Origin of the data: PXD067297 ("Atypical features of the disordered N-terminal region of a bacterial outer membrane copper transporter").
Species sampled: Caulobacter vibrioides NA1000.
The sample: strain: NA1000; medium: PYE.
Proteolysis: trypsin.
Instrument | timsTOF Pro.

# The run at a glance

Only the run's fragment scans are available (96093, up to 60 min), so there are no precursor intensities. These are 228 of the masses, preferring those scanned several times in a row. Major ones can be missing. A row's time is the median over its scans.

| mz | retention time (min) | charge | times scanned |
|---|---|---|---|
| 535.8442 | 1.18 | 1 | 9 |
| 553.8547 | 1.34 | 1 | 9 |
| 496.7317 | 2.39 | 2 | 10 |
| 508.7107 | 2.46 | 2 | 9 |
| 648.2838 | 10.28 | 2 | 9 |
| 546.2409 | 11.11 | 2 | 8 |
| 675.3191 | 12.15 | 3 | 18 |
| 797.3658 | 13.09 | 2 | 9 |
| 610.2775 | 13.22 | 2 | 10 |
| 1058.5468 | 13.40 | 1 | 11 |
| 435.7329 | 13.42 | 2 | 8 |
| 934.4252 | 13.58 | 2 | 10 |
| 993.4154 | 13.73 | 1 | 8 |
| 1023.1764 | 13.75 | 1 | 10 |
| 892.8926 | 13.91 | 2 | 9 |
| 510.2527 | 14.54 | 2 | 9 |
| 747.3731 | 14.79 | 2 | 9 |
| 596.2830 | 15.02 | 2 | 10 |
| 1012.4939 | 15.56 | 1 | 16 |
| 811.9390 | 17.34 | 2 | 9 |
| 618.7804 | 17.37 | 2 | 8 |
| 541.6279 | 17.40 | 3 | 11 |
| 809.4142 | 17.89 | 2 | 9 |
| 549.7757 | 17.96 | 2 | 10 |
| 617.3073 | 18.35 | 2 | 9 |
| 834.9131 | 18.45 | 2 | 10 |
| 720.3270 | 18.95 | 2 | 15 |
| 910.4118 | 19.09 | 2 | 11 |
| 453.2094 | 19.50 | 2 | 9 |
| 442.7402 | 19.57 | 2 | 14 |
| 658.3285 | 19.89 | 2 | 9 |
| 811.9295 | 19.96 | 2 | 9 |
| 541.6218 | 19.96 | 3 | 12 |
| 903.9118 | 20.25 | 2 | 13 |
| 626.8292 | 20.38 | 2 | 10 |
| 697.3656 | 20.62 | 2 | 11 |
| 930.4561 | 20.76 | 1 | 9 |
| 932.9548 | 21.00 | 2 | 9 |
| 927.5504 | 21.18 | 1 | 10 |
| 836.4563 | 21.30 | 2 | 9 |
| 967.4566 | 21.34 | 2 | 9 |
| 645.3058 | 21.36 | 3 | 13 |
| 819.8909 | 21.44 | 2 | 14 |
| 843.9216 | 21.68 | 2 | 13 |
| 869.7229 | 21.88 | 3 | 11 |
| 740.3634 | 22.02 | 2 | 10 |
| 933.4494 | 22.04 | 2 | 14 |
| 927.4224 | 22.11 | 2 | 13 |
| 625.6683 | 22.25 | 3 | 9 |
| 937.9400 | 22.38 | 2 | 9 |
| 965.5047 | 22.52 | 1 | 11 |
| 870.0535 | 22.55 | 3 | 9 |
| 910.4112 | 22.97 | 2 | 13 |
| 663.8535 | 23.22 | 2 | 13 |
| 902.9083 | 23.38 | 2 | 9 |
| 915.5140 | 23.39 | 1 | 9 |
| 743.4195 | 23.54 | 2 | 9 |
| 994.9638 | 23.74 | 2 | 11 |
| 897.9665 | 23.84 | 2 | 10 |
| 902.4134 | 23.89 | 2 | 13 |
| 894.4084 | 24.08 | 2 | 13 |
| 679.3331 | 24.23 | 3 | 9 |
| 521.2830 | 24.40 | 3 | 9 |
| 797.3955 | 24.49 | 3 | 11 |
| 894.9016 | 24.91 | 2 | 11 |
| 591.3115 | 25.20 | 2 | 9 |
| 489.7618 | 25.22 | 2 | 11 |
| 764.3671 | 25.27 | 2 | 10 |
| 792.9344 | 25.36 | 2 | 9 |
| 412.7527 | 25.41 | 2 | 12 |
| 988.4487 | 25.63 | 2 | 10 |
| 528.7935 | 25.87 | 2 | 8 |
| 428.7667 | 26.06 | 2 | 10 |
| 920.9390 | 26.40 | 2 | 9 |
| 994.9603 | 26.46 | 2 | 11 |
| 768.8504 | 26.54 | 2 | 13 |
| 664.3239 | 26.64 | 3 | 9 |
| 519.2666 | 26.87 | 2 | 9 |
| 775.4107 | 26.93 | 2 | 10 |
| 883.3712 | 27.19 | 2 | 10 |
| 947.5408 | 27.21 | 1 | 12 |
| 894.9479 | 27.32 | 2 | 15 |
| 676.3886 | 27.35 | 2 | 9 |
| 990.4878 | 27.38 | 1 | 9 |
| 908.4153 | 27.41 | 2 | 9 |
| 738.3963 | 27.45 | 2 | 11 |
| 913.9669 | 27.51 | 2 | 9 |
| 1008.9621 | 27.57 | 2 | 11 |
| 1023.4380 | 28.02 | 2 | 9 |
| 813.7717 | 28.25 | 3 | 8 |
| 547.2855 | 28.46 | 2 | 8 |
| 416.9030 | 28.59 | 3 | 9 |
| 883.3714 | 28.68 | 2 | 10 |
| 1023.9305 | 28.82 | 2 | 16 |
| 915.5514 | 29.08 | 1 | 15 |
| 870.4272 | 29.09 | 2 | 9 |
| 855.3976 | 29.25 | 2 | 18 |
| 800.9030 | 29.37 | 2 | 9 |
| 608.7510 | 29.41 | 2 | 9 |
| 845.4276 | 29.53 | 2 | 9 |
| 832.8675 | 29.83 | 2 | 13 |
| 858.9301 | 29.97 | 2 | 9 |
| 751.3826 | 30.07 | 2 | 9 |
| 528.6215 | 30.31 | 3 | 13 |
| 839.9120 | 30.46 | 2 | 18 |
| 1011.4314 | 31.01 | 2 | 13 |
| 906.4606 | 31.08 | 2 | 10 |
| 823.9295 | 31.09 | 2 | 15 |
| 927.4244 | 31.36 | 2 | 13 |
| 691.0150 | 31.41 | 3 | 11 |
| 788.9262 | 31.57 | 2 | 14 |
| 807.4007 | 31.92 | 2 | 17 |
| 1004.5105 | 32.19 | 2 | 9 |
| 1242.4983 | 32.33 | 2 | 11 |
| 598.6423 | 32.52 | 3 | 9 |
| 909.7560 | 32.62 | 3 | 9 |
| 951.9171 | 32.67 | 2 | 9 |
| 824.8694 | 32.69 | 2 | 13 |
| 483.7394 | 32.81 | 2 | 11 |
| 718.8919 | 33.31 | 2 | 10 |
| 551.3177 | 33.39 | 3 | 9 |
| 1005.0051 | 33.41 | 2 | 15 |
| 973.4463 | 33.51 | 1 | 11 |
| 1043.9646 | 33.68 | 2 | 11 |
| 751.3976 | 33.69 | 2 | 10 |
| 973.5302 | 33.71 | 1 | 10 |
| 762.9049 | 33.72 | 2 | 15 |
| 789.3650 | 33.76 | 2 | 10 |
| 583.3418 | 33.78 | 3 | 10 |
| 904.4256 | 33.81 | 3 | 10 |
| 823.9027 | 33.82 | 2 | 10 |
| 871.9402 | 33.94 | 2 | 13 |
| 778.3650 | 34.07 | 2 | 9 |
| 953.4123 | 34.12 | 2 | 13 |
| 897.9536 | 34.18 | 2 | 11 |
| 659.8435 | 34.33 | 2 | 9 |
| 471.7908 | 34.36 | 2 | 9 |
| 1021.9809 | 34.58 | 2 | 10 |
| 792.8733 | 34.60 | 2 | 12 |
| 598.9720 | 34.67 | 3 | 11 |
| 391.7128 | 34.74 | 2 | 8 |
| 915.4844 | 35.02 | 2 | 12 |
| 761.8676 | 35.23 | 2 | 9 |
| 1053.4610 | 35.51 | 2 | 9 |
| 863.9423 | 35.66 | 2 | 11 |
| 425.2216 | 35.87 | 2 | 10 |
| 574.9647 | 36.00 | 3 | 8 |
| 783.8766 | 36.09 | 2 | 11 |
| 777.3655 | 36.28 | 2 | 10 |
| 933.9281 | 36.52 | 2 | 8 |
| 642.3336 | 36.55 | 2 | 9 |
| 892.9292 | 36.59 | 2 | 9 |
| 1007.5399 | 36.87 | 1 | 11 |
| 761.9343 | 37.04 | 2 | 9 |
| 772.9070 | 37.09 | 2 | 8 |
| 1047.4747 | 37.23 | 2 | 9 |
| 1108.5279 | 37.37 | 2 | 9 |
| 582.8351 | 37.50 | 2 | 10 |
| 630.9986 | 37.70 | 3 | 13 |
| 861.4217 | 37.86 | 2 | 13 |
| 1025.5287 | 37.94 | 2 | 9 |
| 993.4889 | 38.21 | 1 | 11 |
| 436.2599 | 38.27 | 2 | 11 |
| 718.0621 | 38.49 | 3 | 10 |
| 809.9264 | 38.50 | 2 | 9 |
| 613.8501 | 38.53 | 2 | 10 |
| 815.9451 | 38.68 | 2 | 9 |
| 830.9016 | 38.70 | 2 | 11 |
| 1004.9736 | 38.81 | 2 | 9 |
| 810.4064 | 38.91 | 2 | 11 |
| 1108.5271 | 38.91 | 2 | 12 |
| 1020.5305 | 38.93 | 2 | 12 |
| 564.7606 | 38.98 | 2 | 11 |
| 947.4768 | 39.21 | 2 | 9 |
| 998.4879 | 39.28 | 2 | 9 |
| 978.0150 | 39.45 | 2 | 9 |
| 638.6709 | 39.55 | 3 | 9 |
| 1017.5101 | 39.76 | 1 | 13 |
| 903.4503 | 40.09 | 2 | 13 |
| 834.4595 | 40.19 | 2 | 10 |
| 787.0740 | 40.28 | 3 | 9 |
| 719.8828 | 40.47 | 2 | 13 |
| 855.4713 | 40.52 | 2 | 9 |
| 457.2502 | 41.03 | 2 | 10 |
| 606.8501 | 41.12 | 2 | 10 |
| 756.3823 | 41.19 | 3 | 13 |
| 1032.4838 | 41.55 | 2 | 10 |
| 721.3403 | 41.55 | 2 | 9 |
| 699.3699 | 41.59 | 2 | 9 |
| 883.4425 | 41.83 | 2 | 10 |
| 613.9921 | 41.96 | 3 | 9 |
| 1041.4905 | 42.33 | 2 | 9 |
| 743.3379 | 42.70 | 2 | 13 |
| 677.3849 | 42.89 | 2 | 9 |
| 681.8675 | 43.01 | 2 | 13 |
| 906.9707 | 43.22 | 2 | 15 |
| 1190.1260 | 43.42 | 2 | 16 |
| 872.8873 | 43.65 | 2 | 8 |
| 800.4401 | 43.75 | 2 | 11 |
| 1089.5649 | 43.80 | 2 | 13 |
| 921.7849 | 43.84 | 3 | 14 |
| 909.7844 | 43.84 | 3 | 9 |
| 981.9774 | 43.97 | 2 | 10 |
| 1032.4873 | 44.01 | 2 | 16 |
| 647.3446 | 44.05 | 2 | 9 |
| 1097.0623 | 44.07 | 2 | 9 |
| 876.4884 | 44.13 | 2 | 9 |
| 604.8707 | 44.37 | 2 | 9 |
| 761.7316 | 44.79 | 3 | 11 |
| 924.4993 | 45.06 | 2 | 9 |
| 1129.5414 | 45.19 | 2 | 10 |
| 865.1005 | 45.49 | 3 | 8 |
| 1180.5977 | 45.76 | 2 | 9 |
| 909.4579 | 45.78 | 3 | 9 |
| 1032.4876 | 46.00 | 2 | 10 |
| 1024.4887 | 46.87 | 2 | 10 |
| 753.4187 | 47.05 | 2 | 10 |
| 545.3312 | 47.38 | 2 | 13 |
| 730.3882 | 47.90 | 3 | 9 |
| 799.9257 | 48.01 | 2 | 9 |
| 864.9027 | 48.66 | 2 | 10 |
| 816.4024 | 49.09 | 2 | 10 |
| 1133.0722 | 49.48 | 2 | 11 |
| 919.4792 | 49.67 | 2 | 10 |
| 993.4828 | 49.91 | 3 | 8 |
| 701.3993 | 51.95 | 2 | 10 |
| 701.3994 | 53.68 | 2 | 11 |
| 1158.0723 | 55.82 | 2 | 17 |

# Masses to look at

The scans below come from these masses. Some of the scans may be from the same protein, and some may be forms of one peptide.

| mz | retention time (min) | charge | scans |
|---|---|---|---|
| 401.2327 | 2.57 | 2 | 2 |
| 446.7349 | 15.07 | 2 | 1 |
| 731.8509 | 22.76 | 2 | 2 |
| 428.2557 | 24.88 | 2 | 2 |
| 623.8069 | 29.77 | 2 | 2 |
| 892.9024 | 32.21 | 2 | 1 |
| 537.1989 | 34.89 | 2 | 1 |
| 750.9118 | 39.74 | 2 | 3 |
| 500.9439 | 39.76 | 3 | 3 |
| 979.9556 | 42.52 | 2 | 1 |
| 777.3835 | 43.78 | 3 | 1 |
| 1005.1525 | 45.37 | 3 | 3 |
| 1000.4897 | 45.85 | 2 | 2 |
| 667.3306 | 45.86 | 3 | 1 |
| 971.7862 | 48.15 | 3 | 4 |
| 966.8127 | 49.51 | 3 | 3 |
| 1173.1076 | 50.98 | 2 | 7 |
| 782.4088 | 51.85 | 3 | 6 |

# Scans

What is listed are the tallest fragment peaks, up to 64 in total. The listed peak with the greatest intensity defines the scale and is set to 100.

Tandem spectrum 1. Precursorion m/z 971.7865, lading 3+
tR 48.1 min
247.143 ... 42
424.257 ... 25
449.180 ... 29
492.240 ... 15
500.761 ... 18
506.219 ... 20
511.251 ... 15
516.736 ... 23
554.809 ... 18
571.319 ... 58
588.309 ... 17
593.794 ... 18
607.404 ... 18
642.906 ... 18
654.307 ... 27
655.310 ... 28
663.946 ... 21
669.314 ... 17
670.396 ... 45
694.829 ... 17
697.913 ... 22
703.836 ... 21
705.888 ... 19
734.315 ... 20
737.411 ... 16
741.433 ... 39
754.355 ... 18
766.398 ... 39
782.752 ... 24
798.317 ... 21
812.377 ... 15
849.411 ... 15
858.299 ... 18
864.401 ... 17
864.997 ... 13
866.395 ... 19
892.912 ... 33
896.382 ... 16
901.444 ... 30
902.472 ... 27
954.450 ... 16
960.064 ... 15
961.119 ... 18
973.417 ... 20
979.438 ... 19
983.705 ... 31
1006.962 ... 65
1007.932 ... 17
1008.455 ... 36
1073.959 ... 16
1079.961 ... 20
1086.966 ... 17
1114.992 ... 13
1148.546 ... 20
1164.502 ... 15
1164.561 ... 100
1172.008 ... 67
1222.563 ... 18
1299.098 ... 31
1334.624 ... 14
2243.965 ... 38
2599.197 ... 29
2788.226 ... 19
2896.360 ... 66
Rank 1: FVAPGVVAC[Carbamidomethyl]PMGYGLDDPNADIYGDTAK
Reliability: 90%
Protein: Porphyromonas-type peptidyl-arginine deiminase (CCNA_00211, A0A0H3C5E1)
Fragment matches: 247.143 b2 | 424.257 int PGVVA | 511.251 int PNADI | 571.319 b6 | 654.307 y6 | 670.396 b7 | 741.433 b8 | 754.355 y14²⁺ | 864.401 y16²⁺ | 892.912 y17²⁺ | 901.444 b9 | 1006.962 y19²⁺ | 1086.966 y20²⁺ | 1164.561 y11 | 1172.008 y22²⁺ | 2243.965 y21

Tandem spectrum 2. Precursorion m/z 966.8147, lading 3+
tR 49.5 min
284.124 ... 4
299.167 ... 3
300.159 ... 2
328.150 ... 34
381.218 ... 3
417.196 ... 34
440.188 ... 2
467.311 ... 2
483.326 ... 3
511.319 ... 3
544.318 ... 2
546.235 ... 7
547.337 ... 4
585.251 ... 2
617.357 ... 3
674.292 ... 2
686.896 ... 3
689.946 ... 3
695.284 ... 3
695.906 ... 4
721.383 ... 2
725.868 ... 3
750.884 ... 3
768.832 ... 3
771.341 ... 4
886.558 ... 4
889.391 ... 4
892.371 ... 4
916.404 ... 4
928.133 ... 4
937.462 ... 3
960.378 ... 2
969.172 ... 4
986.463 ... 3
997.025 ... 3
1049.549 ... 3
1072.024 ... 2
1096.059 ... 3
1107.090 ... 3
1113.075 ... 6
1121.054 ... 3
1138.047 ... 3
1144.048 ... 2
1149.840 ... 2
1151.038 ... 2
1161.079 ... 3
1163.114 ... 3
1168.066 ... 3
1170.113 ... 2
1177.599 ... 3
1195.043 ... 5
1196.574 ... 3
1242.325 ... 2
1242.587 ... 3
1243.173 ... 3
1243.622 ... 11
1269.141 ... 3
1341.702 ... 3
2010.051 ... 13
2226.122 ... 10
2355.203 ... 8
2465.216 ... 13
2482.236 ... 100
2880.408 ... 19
Rank 1: QVIGLPSTAILTGGGSFHC[Carbamidomethyl]ISQQEPETA
Reliability: 60%
Could also be: something else (40%)
Protein: Porphyromonas-type peptidyl-arginine deiminase (CCNA_00211, A0A0H3C5E1), if the peptide is right
Fragment matches: 328.150 int PET | 381.218 b4-NH3 | 417.196 y4 | 483.326 a5 | 511.319 b5 | 546.235 y5 | 674.292 y6 | 889.391 y8 | 997.025 b20-NH3²⁺ | 1113.075 b22²⁺ | 1242.587 y24-NH3²⁺ | 2010.051 b20 | 2465.216 b24-NH3 | 2482.236 b24

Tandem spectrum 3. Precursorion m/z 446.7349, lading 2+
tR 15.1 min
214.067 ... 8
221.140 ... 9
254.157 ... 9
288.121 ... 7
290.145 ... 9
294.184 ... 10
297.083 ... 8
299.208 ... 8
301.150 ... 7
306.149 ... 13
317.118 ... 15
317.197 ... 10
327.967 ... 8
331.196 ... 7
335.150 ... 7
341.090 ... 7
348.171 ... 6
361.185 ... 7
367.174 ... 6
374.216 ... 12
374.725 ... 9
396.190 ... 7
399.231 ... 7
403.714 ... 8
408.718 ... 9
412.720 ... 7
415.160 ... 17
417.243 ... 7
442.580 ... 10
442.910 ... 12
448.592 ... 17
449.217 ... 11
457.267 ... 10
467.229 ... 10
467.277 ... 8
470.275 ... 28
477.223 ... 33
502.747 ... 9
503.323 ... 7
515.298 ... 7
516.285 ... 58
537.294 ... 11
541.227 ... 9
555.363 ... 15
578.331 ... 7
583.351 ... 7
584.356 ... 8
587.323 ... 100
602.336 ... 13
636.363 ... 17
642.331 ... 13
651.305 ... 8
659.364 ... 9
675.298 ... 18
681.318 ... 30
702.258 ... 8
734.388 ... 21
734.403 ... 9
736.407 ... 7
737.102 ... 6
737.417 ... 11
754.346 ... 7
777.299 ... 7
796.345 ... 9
Rank 1: SAFAAAQAR
Reliability: 95%
Protein: Oligopeptide transporter (CCNA_02729, A0A0H3CBB6)
Fragment matches: 306.149 b3 | 361.185 int AFAA | 374.216 y3 | 516.285 y5 | 587.323 y6 | 734.388 y7

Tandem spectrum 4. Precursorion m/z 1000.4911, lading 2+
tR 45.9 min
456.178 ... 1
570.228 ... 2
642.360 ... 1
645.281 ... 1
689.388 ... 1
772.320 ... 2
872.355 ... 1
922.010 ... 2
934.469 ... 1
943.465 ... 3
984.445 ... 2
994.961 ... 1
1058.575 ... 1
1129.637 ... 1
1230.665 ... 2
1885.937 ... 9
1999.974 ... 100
Rank 1: NPGWDEATANAALTEALGAK
Reliability: 90%
Protein: Porphyromonas-type peptidyl-arginine deiminase (CCNA_00211, A0A0H3C5E1)
Fragment matches: 570.228 b5 | 642.360 y14-H2O²⁺ | 689.388 y7 | 934.469 y19-H2O²⁺ | 943.465 y19²⁺ | 1058.575 y11 | 1129.637 y12 | 1230.665 y13 | 1885.937 y19 | 1999.974 precursor

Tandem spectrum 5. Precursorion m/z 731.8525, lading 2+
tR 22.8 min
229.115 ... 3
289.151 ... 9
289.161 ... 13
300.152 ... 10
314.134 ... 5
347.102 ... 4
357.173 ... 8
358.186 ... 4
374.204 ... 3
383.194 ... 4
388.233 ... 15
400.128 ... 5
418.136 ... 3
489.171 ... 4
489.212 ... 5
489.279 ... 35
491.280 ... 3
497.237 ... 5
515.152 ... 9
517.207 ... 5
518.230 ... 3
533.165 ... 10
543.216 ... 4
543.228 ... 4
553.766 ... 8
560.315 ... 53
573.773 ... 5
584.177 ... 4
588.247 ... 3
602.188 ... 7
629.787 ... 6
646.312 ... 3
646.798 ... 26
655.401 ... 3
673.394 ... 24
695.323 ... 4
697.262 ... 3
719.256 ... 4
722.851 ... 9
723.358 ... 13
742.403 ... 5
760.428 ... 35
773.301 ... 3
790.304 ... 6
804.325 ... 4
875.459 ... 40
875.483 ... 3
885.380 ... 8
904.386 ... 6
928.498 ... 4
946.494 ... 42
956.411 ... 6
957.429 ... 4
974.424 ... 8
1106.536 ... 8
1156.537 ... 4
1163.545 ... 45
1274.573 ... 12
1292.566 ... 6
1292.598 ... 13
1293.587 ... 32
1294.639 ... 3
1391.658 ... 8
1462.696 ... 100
Rank 1: AVEGC[Carbamidomethyl]ADSLATVNR
Reliability: 99%
Protein: Glucokinase (glk, B8GXA8)
Fragment matches: 289.161 y2 | 300.152 b3 | 347.102 int EGC[Carbamidomethyl] | 357.173 b4 | 388.233 y3 | 418.136 int EGC[Carbamidomethyl]A | 489.212 a5 | 489.279 y4 | 517.207 b5 | 553.766 y10²⁺ | 560.315 y5 | 573.773 y11-NH3²⁺ | 588.247 b6 | 646.798 y12²⁺ | 673.394 y6 | 722.851 precursor-H2O²⁺ | 723.358 precursor-H2O²⁺ iso1 | 760.428 y7 | 790.304 b8 | 875.459 y8 | 885.380 b9-H2O | 928.498 y9-H2O | 946.494 y9 | 956.411 b10-H2O | 974.424 b10 | 1106.536 y10 | 1156.537 b12-H2O | 1163.545 y11 | 1274.573 y12-H2O | 1292.598 y12 | 1391.658 y13 | 1462.696 precursor

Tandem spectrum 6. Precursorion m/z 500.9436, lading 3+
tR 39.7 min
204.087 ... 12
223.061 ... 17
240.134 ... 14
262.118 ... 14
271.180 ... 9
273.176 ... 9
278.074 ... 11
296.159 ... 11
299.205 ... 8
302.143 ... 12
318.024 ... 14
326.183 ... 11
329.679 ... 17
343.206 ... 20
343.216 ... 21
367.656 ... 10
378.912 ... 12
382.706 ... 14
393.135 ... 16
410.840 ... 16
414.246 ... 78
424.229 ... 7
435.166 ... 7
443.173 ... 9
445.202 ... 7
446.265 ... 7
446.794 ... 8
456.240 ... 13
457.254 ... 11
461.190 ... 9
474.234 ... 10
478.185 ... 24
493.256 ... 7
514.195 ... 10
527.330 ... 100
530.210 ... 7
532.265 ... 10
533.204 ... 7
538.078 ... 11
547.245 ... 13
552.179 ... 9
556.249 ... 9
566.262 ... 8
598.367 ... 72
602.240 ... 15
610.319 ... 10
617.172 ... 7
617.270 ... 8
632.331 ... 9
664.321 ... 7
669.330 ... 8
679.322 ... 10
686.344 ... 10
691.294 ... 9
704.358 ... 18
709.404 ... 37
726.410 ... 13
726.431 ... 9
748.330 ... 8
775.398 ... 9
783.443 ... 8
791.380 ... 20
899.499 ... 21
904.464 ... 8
Rank 1: LINDFTAQALAAPR
Reliability: 99%
Protein: Glucokinase (glk, B8GXA8)
Fragment matches: 240.134 int AAP | 326.183 y3-NH3 | 343.206 y3 | 414.246 y4 | 456.240 b4 | 527.330 y5 | 598.367 y6 | 686.344 b6-H2O | 704.358 b6 | 709.404 y7-NH3 | 726.431 y7 | 775.398 b7

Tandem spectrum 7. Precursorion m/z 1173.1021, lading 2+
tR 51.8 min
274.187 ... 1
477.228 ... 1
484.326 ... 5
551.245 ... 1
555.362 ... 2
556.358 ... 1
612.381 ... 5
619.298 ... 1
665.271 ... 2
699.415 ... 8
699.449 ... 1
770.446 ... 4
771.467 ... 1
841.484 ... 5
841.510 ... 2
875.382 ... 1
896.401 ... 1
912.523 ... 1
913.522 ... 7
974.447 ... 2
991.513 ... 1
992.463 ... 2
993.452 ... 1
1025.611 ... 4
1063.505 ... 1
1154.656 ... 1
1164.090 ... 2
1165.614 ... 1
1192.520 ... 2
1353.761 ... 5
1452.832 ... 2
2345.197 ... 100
Rank 1: YSLEGDDIVAEQIAAASGAPLVR
Reliability: 99%
Protein: Porphyromonas-type peptidyl-arginine deiminase (CCNA_00211, A0A0H3C5E1)
Fragment matches: 274.187 y2 | 484.326 y4 | 555.362 y5 | 612.381 y6 | 665.271 b6 | 699.415 y7 | 770.446 y8 | 841.484 y9 | 875.382 b8-H2O | 912.523 y10 | 974.447 b9-H2O | 991.513 y20²⁺ | 992.463 b9 | 1025.611 y11 | 1063.505 b10 | 1164.090 precursor-H2O²⁺ | 1192.520 b11 | 1353.761 y14 | 1452.832 y15 | 2345.197 precursor

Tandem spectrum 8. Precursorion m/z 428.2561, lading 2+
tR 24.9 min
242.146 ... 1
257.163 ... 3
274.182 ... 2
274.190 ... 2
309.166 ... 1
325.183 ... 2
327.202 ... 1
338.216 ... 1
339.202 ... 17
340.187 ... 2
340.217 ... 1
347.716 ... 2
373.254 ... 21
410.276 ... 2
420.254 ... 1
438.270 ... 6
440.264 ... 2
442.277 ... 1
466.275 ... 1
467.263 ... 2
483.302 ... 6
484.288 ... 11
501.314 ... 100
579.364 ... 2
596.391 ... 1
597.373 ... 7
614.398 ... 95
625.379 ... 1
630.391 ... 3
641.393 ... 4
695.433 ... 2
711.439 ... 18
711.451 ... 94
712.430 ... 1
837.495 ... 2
Rank 1: GSPLQVVR
Reliability: 99%
Protein: Porphyromonas-type peptidyl-arginine deiminase (CCNA_00211, A0A0H3C5E1)
Fragment matches: 257.163 y2-NH3 | 274.190 y2 | 327.202 int QVV | 339.202 int PLQ | 347.716 y6-NH3²⁺ | 373.254 y3 | 438.270 int PLQV | 483.302 y4-H2O | 484.288 y4-NH3 | 501.314 y4 | 597.373 y5-NH3 | 614.398 y5 | 711.451 y6

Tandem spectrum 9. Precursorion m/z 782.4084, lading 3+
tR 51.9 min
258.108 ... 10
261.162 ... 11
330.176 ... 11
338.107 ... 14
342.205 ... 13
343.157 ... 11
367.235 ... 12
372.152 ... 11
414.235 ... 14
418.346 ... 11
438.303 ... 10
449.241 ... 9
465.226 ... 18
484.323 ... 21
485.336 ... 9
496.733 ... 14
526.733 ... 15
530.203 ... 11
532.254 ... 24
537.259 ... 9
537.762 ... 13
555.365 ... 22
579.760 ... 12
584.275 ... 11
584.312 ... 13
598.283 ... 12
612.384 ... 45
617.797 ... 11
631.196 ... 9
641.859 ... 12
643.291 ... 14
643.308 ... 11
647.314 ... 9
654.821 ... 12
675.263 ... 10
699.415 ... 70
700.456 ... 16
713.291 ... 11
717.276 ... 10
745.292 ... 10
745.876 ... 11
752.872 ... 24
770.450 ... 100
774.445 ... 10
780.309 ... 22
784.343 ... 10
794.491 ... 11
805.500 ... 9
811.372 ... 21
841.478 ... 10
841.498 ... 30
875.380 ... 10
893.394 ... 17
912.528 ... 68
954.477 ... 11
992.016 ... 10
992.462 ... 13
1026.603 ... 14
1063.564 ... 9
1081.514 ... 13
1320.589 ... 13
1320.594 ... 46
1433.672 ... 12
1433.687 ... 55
Same neutral mass as scan 7, at another charge and at about the same time. Shared peaks include scan 7's b9, y4, y5, y6, y7, y8, y9 and y10.
Rank 1: YSLEGDDIVAEQIAAASGAPLVR
Reliability: 99%
Protein: Porphyromonas-type peptidyl-arginine deiminase (CCNA_00211, A0A0H3C5E1)
Fragment matches: 258.108 int EQ | 484.323 y4 | 555.365 y5 | 612.384 y6 | 641.859 y13²⁺ | 699.415 y7 | 770.450 y8 | 774.445 y16-H2O²⁺ | 780.309 b7 | 841.498 y9 | 875.380 b8-H2O | 893.394 b8 | 912.528 y10 | 992.462 b9 | 1320.594 b12 | 1433.687 b13

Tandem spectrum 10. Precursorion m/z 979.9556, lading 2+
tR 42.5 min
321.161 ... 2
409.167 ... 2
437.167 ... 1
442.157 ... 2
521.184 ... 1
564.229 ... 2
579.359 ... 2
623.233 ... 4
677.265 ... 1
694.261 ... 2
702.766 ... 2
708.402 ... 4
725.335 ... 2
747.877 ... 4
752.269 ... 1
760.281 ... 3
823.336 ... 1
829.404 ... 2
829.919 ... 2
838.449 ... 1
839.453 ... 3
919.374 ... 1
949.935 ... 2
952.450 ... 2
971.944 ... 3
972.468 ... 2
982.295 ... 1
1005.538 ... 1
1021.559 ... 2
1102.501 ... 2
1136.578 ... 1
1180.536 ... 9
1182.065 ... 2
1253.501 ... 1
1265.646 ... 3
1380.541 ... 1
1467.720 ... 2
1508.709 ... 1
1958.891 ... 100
Rank 1: GEDYGTAEDAIEEYLRK
Reliability: 90%
Protein: Glucokinase (glk, B8GXA8)
Fragment matches: 579.359 y4 | 623.233 b6 | 694.261 b7 | 708.402 y5 | 747.877 y13²⁺ | 829.404 y14²⁺ | 1021.559 y8 | 1136.578 y9 | 1265.646 y10 | 1380.541 b13 | 1958.891 precursor

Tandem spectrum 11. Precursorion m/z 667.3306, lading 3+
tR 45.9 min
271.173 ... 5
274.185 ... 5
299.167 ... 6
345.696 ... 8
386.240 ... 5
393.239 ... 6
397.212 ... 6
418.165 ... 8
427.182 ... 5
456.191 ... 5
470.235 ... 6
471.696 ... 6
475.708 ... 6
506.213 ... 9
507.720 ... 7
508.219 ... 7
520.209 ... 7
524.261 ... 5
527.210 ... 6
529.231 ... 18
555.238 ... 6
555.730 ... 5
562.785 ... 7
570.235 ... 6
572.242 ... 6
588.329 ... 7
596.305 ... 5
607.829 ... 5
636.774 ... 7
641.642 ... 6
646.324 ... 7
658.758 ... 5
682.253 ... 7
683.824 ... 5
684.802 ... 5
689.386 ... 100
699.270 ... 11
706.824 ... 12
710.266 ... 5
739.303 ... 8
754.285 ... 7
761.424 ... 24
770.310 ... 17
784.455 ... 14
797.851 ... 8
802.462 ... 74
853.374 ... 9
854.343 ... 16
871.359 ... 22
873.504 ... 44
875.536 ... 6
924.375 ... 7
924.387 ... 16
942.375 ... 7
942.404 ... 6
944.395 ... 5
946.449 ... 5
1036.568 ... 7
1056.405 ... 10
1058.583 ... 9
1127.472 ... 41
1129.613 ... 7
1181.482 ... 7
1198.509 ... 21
The same neutral mass as scan 4, in a different charge state and at about the same time. The peaks in common include scan 4's b5, y7, y11 and y12.
Rank 1: NPGWDEATANAALTEALGAK
Reliability: 90%
Protein: Porphyromonas-type peptidyl-arginine deiminase (CCNA_00211, A0A0H3C5E1)
Fragment matches: 570.235 b5 | 588.329 y6 | 682.253 b6-NH3 | 689.386 y7 | 699.270 b6 | 770.310 b7 | 784.455 y8-H2O | 802.462 y8 | 854.343 b8-NH3 | 871.359 b8 | 873.504 y9 | 924.387 b9-H2O | 942.404 b9 | 1058.583 y11 | 1127.472 b11 | 1129.613 y12 | 1181.482 b12-NH3 | 1198.509 b12

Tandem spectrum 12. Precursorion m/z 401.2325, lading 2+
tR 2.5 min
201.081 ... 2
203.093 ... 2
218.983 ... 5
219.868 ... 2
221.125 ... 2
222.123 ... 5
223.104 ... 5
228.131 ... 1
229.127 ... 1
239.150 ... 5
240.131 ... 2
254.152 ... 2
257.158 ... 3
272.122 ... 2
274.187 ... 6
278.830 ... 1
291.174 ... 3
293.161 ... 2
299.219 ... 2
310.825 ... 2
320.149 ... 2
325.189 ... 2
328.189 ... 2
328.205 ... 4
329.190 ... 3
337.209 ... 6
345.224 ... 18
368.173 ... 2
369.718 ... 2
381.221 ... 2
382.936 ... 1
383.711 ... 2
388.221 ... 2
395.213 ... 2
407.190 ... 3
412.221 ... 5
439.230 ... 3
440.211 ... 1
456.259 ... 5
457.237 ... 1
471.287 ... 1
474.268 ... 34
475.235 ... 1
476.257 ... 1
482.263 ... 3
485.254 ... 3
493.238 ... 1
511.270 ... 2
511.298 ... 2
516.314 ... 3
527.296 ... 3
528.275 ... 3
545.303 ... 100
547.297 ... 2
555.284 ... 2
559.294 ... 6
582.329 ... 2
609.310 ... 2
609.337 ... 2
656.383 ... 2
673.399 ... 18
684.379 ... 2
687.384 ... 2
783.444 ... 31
Rank 1: QKAEAVR
Reliability: 99%
Protein: Small ribosomal subunit protein bS21 (rpsU, Q9A3A7)
Fragment matches: 229.127 b4²⁺ | 239.150 b2-H2O | 240.131 b2-NH3 | 257.158 b2 | 272.122 int AEA | 274.187 y2 | 337.209 y6²⁺ | 345.224 y3 | 439.230 b4-H2O | 440.211 b4-NH3 | 456.259 y4-H2O | 457.237 b4 | 474.268 y4 | 527.296 y5-H2O | 528.275 b5 | 545.303 y5 | 609.337 b6-H2O | 656.383 y6-NH3 | 673.399 y6

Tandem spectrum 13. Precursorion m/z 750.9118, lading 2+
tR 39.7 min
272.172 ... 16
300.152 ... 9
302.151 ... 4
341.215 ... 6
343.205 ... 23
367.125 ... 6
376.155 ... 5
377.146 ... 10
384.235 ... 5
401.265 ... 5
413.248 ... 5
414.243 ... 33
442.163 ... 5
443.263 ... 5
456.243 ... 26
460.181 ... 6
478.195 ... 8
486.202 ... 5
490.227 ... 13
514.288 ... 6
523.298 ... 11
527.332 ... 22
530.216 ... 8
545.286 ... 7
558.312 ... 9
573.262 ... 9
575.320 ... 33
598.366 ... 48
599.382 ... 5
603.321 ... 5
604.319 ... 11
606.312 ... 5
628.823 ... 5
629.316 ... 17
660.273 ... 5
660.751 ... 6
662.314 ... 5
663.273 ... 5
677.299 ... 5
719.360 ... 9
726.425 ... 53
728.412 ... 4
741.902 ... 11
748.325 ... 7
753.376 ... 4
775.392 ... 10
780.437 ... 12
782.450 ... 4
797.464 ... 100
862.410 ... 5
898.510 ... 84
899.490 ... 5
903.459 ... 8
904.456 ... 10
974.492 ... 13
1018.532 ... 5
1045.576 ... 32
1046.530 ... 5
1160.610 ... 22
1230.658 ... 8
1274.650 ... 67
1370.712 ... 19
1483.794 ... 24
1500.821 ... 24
Same neutral mass as scan 6, in a different charge state and at about the same time. Recurring here: that scan's b4, b7, y3, y4, y5, y6 and y7.
Rank 1: LINDFTAQALAAPR
Reliability: 99%
Protein: Glucokinase (glk, B8GXA8)
Fragment matches: 272.172 y2 | 341.215 b3 | 343.205 y3 | 377.146 int NDF | 414.243 y4 | 456.243 b4 | 478.195 int NDFT | 490.227 int INDF | 514.288 y10-H2O²⁺ | 523.298 y10²⁺ | 527.332 y5 | 575.320 a5 | 598.366 y6 | 603.321 b5 | 628.823 y12-H2O²⁺ | 629.316 y12-NH3²⁺ | 726.425 y7 | 741.902 precursor-H2O²⁺ | 775.392 b7 | 780.437 y8-NH3 | 797.464 y8 | 898.510 y9 | 903.459 b8 | 974.492 b9 | 1045.576 y10 | 1160.610 y11 | 1274.650 y12 | 1370.712 y13-NH3 | 1500.821 precursor

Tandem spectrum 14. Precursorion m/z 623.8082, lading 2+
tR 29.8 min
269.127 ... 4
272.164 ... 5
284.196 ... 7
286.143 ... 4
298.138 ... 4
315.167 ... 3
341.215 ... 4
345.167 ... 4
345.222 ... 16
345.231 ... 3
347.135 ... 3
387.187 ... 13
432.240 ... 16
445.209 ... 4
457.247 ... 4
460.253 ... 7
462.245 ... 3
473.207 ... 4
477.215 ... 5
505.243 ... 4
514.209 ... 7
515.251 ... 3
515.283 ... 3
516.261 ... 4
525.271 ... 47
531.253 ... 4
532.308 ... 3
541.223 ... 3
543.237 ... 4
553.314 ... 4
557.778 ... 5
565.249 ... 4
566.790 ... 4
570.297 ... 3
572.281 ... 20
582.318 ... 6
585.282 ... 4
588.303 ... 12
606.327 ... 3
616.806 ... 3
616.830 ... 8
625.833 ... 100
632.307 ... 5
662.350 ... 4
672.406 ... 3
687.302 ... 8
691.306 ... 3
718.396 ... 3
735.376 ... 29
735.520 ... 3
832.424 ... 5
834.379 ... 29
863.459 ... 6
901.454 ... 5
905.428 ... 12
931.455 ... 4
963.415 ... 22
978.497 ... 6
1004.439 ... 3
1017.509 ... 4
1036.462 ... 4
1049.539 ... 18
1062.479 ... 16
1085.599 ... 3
Rank 1: ALVEFDGQDPR
Reliability: 99%
Protein: Glucokinase (glk, B8GXA8)
Fragment matches: 284.196 b3 | 473.207 y8-H2O²⁺ | 515.251 y4 | 572.281 y5 | 687.302 y6 | 834.379 y7 | 963.415 y8 | 1062.479 y9

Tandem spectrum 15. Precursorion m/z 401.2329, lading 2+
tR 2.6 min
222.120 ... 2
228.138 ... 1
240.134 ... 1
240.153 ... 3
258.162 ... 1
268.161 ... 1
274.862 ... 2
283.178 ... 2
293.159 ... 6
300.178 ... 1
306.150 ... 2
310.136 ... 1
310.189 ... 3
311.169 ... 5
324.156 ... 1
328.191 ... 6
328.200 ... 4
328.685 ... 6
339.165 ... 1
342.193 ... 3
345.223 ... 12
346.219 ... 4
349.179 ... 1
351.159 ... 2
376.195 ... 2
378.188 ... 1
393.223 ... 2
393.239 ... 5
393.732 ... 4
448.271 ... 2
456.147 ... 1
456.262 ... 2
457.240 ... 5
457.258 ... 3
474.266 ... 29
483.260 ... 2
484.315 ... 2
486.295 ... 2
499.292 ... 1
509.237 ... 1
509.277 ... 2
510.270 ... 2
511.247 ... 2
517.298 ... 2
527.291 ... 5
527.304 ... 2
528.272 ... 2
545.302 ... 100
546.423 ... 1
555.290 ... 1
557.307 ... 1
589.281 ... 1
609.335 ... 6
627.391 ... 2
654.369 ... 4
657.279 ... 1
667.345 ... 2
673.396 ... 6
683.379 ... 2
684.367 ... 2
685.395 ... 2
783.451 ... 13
The same precursor as scan 12 and at about the same time. Shared peaks include that scan's b4, b5, y3, y4, y5 and y6.
Rank 1: QKAEAVR
Reliability: 99%
Protein: Small ribosomal subunit protein bS21 (rpsU, Q9A3A7)
Fragment matches: 240.134 b2-NH3 | 310.189 b3-H2O | 311.169 b3-NH3 | 328.200 b3 | 328.685 y6-NH3²⁺ | 345.223 y3 | 457.240 b4 | 474.266 y4 | 510.270 b5-H2O | 511.247 b5-NH3 | 527.291 y5-H2O | 528.272 b5 | 545.302 y5 | 609.335 b6-H2O | 673.396 y6

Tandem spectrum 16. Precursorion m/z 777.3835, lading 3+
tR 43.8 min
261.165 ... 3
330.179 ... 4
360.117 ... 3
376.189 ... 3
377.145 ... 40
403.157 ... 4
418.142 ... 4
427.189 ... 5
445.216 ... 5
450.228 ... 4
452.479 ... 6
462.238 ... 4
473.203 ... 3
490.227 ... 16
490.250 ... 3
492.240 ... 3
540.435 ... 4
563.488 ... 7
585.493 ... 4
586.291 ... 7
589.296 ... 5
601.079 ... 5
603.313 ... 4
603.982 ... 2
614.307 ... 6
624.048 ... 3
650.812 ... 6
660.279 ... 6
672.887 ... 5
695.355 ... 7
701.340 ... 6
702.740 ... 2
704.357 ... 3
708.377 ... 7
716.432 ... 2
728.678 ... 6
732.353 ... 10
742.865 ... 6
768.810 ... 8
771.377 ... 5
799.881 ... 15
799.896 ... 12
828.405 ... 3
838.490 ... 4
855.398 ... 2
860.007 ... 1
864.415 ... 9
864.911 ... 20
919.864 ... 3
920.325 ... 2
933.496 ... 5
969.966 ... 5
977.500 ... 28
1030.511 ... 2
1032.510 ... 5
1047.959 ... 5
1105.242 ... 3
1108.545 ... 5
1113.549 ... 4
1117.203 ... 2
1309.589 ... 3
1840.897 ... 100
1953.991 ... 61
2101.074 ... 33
Rank 1: NDFILEGGALDHDGN[Deamidated]GTILTTR
Reliability: 75%
Could also be: something else (25%)
Protein: Porphyromonas-type peptidyl-arginine deiminase (CCNA_00211, A0A0H3C5E1), if the peptide is right
Fragment matches: 360.117 b3-NH3 | 376.189 int DFI | 377.145 b3 | 473.203 b4-NH3 | 490.227 b4 | 586.291 b5-NH3 | 603.313 b5 | 650.812 y12²⁺ | 704.357 a6 | 732.353 b6 | 742.865 y14²⁺ | 771.377 y15²⁺ | 799.896 y16²⁺ | 855.398 y17-H2O²⁺ | 864.415 y17²⁺ | 933.496 y9 | 977.500 y19²⁺ | 1030.511 b10 | 1108.545 y21²⁺ | 1840.897 y18 | 1953.991 y19 | 2101.074 y20

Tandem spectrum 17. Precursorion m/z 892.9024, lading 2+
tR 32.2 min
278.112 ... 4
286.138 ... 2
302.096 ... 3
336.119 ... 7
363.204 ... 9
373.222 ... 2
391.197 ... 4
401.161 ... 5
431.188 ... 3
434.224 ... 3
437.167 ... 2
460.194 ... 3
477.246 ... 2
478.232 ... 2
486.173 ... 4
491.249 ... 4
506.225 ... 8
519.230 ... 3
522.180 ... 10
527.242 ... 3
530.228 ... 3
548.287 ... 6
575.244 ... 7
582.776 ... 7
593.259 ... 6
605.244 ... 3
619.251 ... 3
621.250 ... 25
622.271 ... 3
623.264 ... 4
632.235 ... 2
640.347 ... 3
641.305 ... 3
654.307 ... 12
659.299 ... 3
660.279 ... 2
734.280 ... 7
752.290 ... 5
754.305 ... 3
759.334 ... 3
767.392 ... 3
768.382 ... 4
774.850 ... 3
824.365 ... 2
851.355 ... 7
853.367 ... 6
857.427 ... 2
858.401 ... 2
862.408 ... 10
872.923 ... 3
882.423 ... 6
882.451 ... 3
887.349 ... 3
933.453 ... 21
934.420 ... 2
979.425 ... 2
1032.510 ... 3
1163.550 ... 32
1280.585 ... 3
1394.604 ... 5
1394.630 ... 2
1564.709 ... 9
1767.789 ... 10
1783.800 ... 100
Rank 1: GYGLDDPNADIYGDTAK
Reliability: 99%
Protein: Porphyromonas-type peptidyl-arginine deiminase (CCNA_00211, A0A0H3C5E1)
Fragment matches: 278.112 b3 | 286.138 int GLD | 363.204 a4 | 391.197 b4 | 434.224 y4 | 437.167 int YGDT | 478.232 a5 | 491.249 y5 | 506.225 b5 | 582.776 y11²⁺ | 593.259 a6 | 621.250 b6 | 654.307 y6 | 767.392 y7 | 882.423 y8 | 1394.604 y13 | 1564.709 y15
Further peaks fit a co-eluting peptide: YGDADVMVAGGAEAAVC[Carbamidomethyl]K/2 at m/z 892.40, with 336.119 b3 | 477.246 y4 | 522.180 b5 | 548.287 y5 | 752.290 b7 | 851.355 b8 | 862.408 y9 | 1032.510 y11 | 1163.550 y12

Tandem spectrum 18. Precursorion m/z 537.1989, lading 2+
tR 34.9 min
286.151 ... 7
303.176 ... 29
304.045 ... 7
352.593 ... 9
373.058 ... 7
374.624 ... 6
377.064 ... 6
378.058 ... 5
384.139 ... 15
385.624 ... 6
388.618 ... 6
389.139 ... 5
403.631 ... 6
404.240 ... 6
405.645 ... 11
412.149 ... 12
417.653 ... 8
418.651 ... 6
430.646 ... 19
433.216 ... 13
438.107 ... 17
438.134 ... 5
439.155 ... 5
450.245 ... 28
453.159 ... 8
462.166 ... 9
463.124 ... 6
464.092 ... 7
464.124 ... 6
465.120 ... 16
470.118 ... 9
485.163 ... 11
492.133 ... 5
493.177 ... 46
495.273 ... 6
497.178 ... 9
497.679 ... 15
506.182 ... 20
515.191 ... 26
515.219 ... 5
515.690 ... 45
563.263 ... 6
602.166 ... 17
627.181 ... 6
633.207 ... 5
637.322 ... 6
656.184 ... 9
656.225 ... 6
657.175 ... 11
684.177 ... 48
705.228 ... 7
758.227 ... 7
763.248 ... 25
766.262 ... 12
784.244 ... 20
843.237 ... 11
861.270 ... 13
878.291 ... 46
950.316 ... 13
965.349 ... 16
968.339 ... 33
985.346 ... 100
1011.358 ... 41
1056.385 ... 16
Rank 1: none found

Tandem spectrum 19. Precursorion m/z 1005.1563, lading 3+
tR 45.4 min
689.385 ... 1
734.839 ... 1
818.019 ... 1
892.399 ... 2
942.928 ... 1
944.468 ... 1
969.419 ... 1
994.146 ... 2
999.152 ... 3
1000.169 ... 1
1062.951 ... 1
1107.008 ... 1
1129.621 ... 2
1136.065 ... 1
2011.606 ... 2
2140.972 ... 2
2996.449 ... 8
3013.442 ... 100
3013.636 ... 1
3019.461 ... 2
Against scan 11, the neutral mass is about 1013.48 Da heavier. Shared peaks include scan 11's y7 and y12. Moved by the same mass: that scan's b11 to 2140.972 (b19 here).
Rank 1: QC[Carbamidomethyl]LLNDNRNPGWDEATANAALTEALGAK
Reliability: 60%
Could also be: something else (40%)
Protein: Porphyromonas-type peptidyl-arginine deiminase (CCNA_00211, A0A0H3C5E1), if the peptide is right
Fragment matches: 689.385 y7 | 734.839 b12²⁺ | 892.399 b15²⁺ | 942.928 b16²⁺ | 969.419 b17-H2O²⁺ | 999.152 precursor-H2O³⁺ | 1129.621 y12 | 2140.972 b19 | 3013.442 precursor

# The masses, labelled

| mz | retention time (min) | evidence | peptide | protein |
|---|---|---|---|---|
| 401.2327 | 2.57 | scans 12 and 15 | QKAEAVR | rpsU |
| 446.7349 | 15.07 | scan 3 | SAFAAAQAR | Oligopeptide transporter (A0A0H3CBB6) |
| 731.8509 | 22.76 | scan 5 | AVEGC[Carbamidomethyl]ADSLATVNR | glk |
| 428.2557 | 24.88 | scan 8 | GSPLQVVR | Porphyromonas-type peptidyl-arginine deiminase (A0A0H3C5E1) |
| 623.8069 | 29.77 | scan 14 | ALVEFDGQDPR | glk |
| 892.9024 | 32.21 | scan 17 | GYGLDDPNADIYGDTAK | Porphyromonas-type peptidyl-arginine deiminase (A0A0H3C5E1) |
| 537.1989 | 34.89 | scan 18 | not assigned | - |
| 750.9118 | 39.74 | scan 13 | LINDFTAQALAAPR | glk |
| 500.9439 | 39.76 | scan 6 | LINDFTAQALAAPR | glk |
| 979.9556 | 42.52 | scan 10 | GEDYGTAEDAIEEYLRK | glk |
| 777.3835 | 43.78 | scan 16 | NDFILEGGALDHDGN[Deamidated]GTILTTR (uncertain) | Porphyromonas-type peptidyl-arginine deiminase (A0A0H3C5E1), if the peptide is right |
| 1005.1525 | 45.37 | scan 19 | QC[Carbamidomethyl]LLNDNRNPGWDEATANAALTEALGAK (uncertain) | Porphyromonas-type peptidyl-arginine deiminase (A0A0H3C5E1), if the peptide is right |
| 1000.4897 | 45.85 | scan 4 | NPGWDEATANAALTEALGAK | Porphyromonas-type peptidyl-arginine deiminase (A0A0H3C5E1) |
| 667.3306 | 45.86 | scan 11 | NPGWDEATANAALTEALGAK | Porphyromonas-type peptidyl-arginine deiminase (A0A0H3C5E1) |
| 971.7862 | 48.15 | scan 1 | FVAPGVVAC[Carbamidomethyl]PMGYGLDDPNADIYGDTAK | Porphyromonas-type peptidyl-arginine deiminase (A0A0H3C5E1) |
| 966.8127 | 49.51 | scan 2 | QVIGLPSTAILTGGGSFHC[Carbamidomethyl]ISQQEPETA (uncertain) | Porphyromonas-type peptidyl-arginine deiminase (A0A0H3C5E1), if the peptide is right |
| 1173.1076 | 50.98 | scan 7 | YSLEGDDIVAEQIAAASGAPLVR | Porphyromonas-type peptidyl-arginine deiminase (A0A0H3C5E1) |
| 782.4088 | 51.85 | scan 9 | YSLEGDDIVAEQIAAASGAPLVR | Porphyromonas-type peptidyl-arginine deiminase (A0A0H3C5E1) |

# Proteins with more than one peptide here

- Scans 1, 4, 7, 8, 9, 11 and 17: 5 peptides of Porphyromonas-type peptidyl-arginine deiminase (CCNA_00211, A0A0H3C5E1). These scans cover residues 114-136, 167-186, 210-237 and 247-254 of its 335 residues. Scans 2, 16 and 19 may belong here too.
- Scans 5, 6, 10, 13 and 14: 4 peptides of Glucokinase (glk, B8GXA8). These scans cover residues 23-33, 42-58, 105-118 and 232-245 of its 331 residues.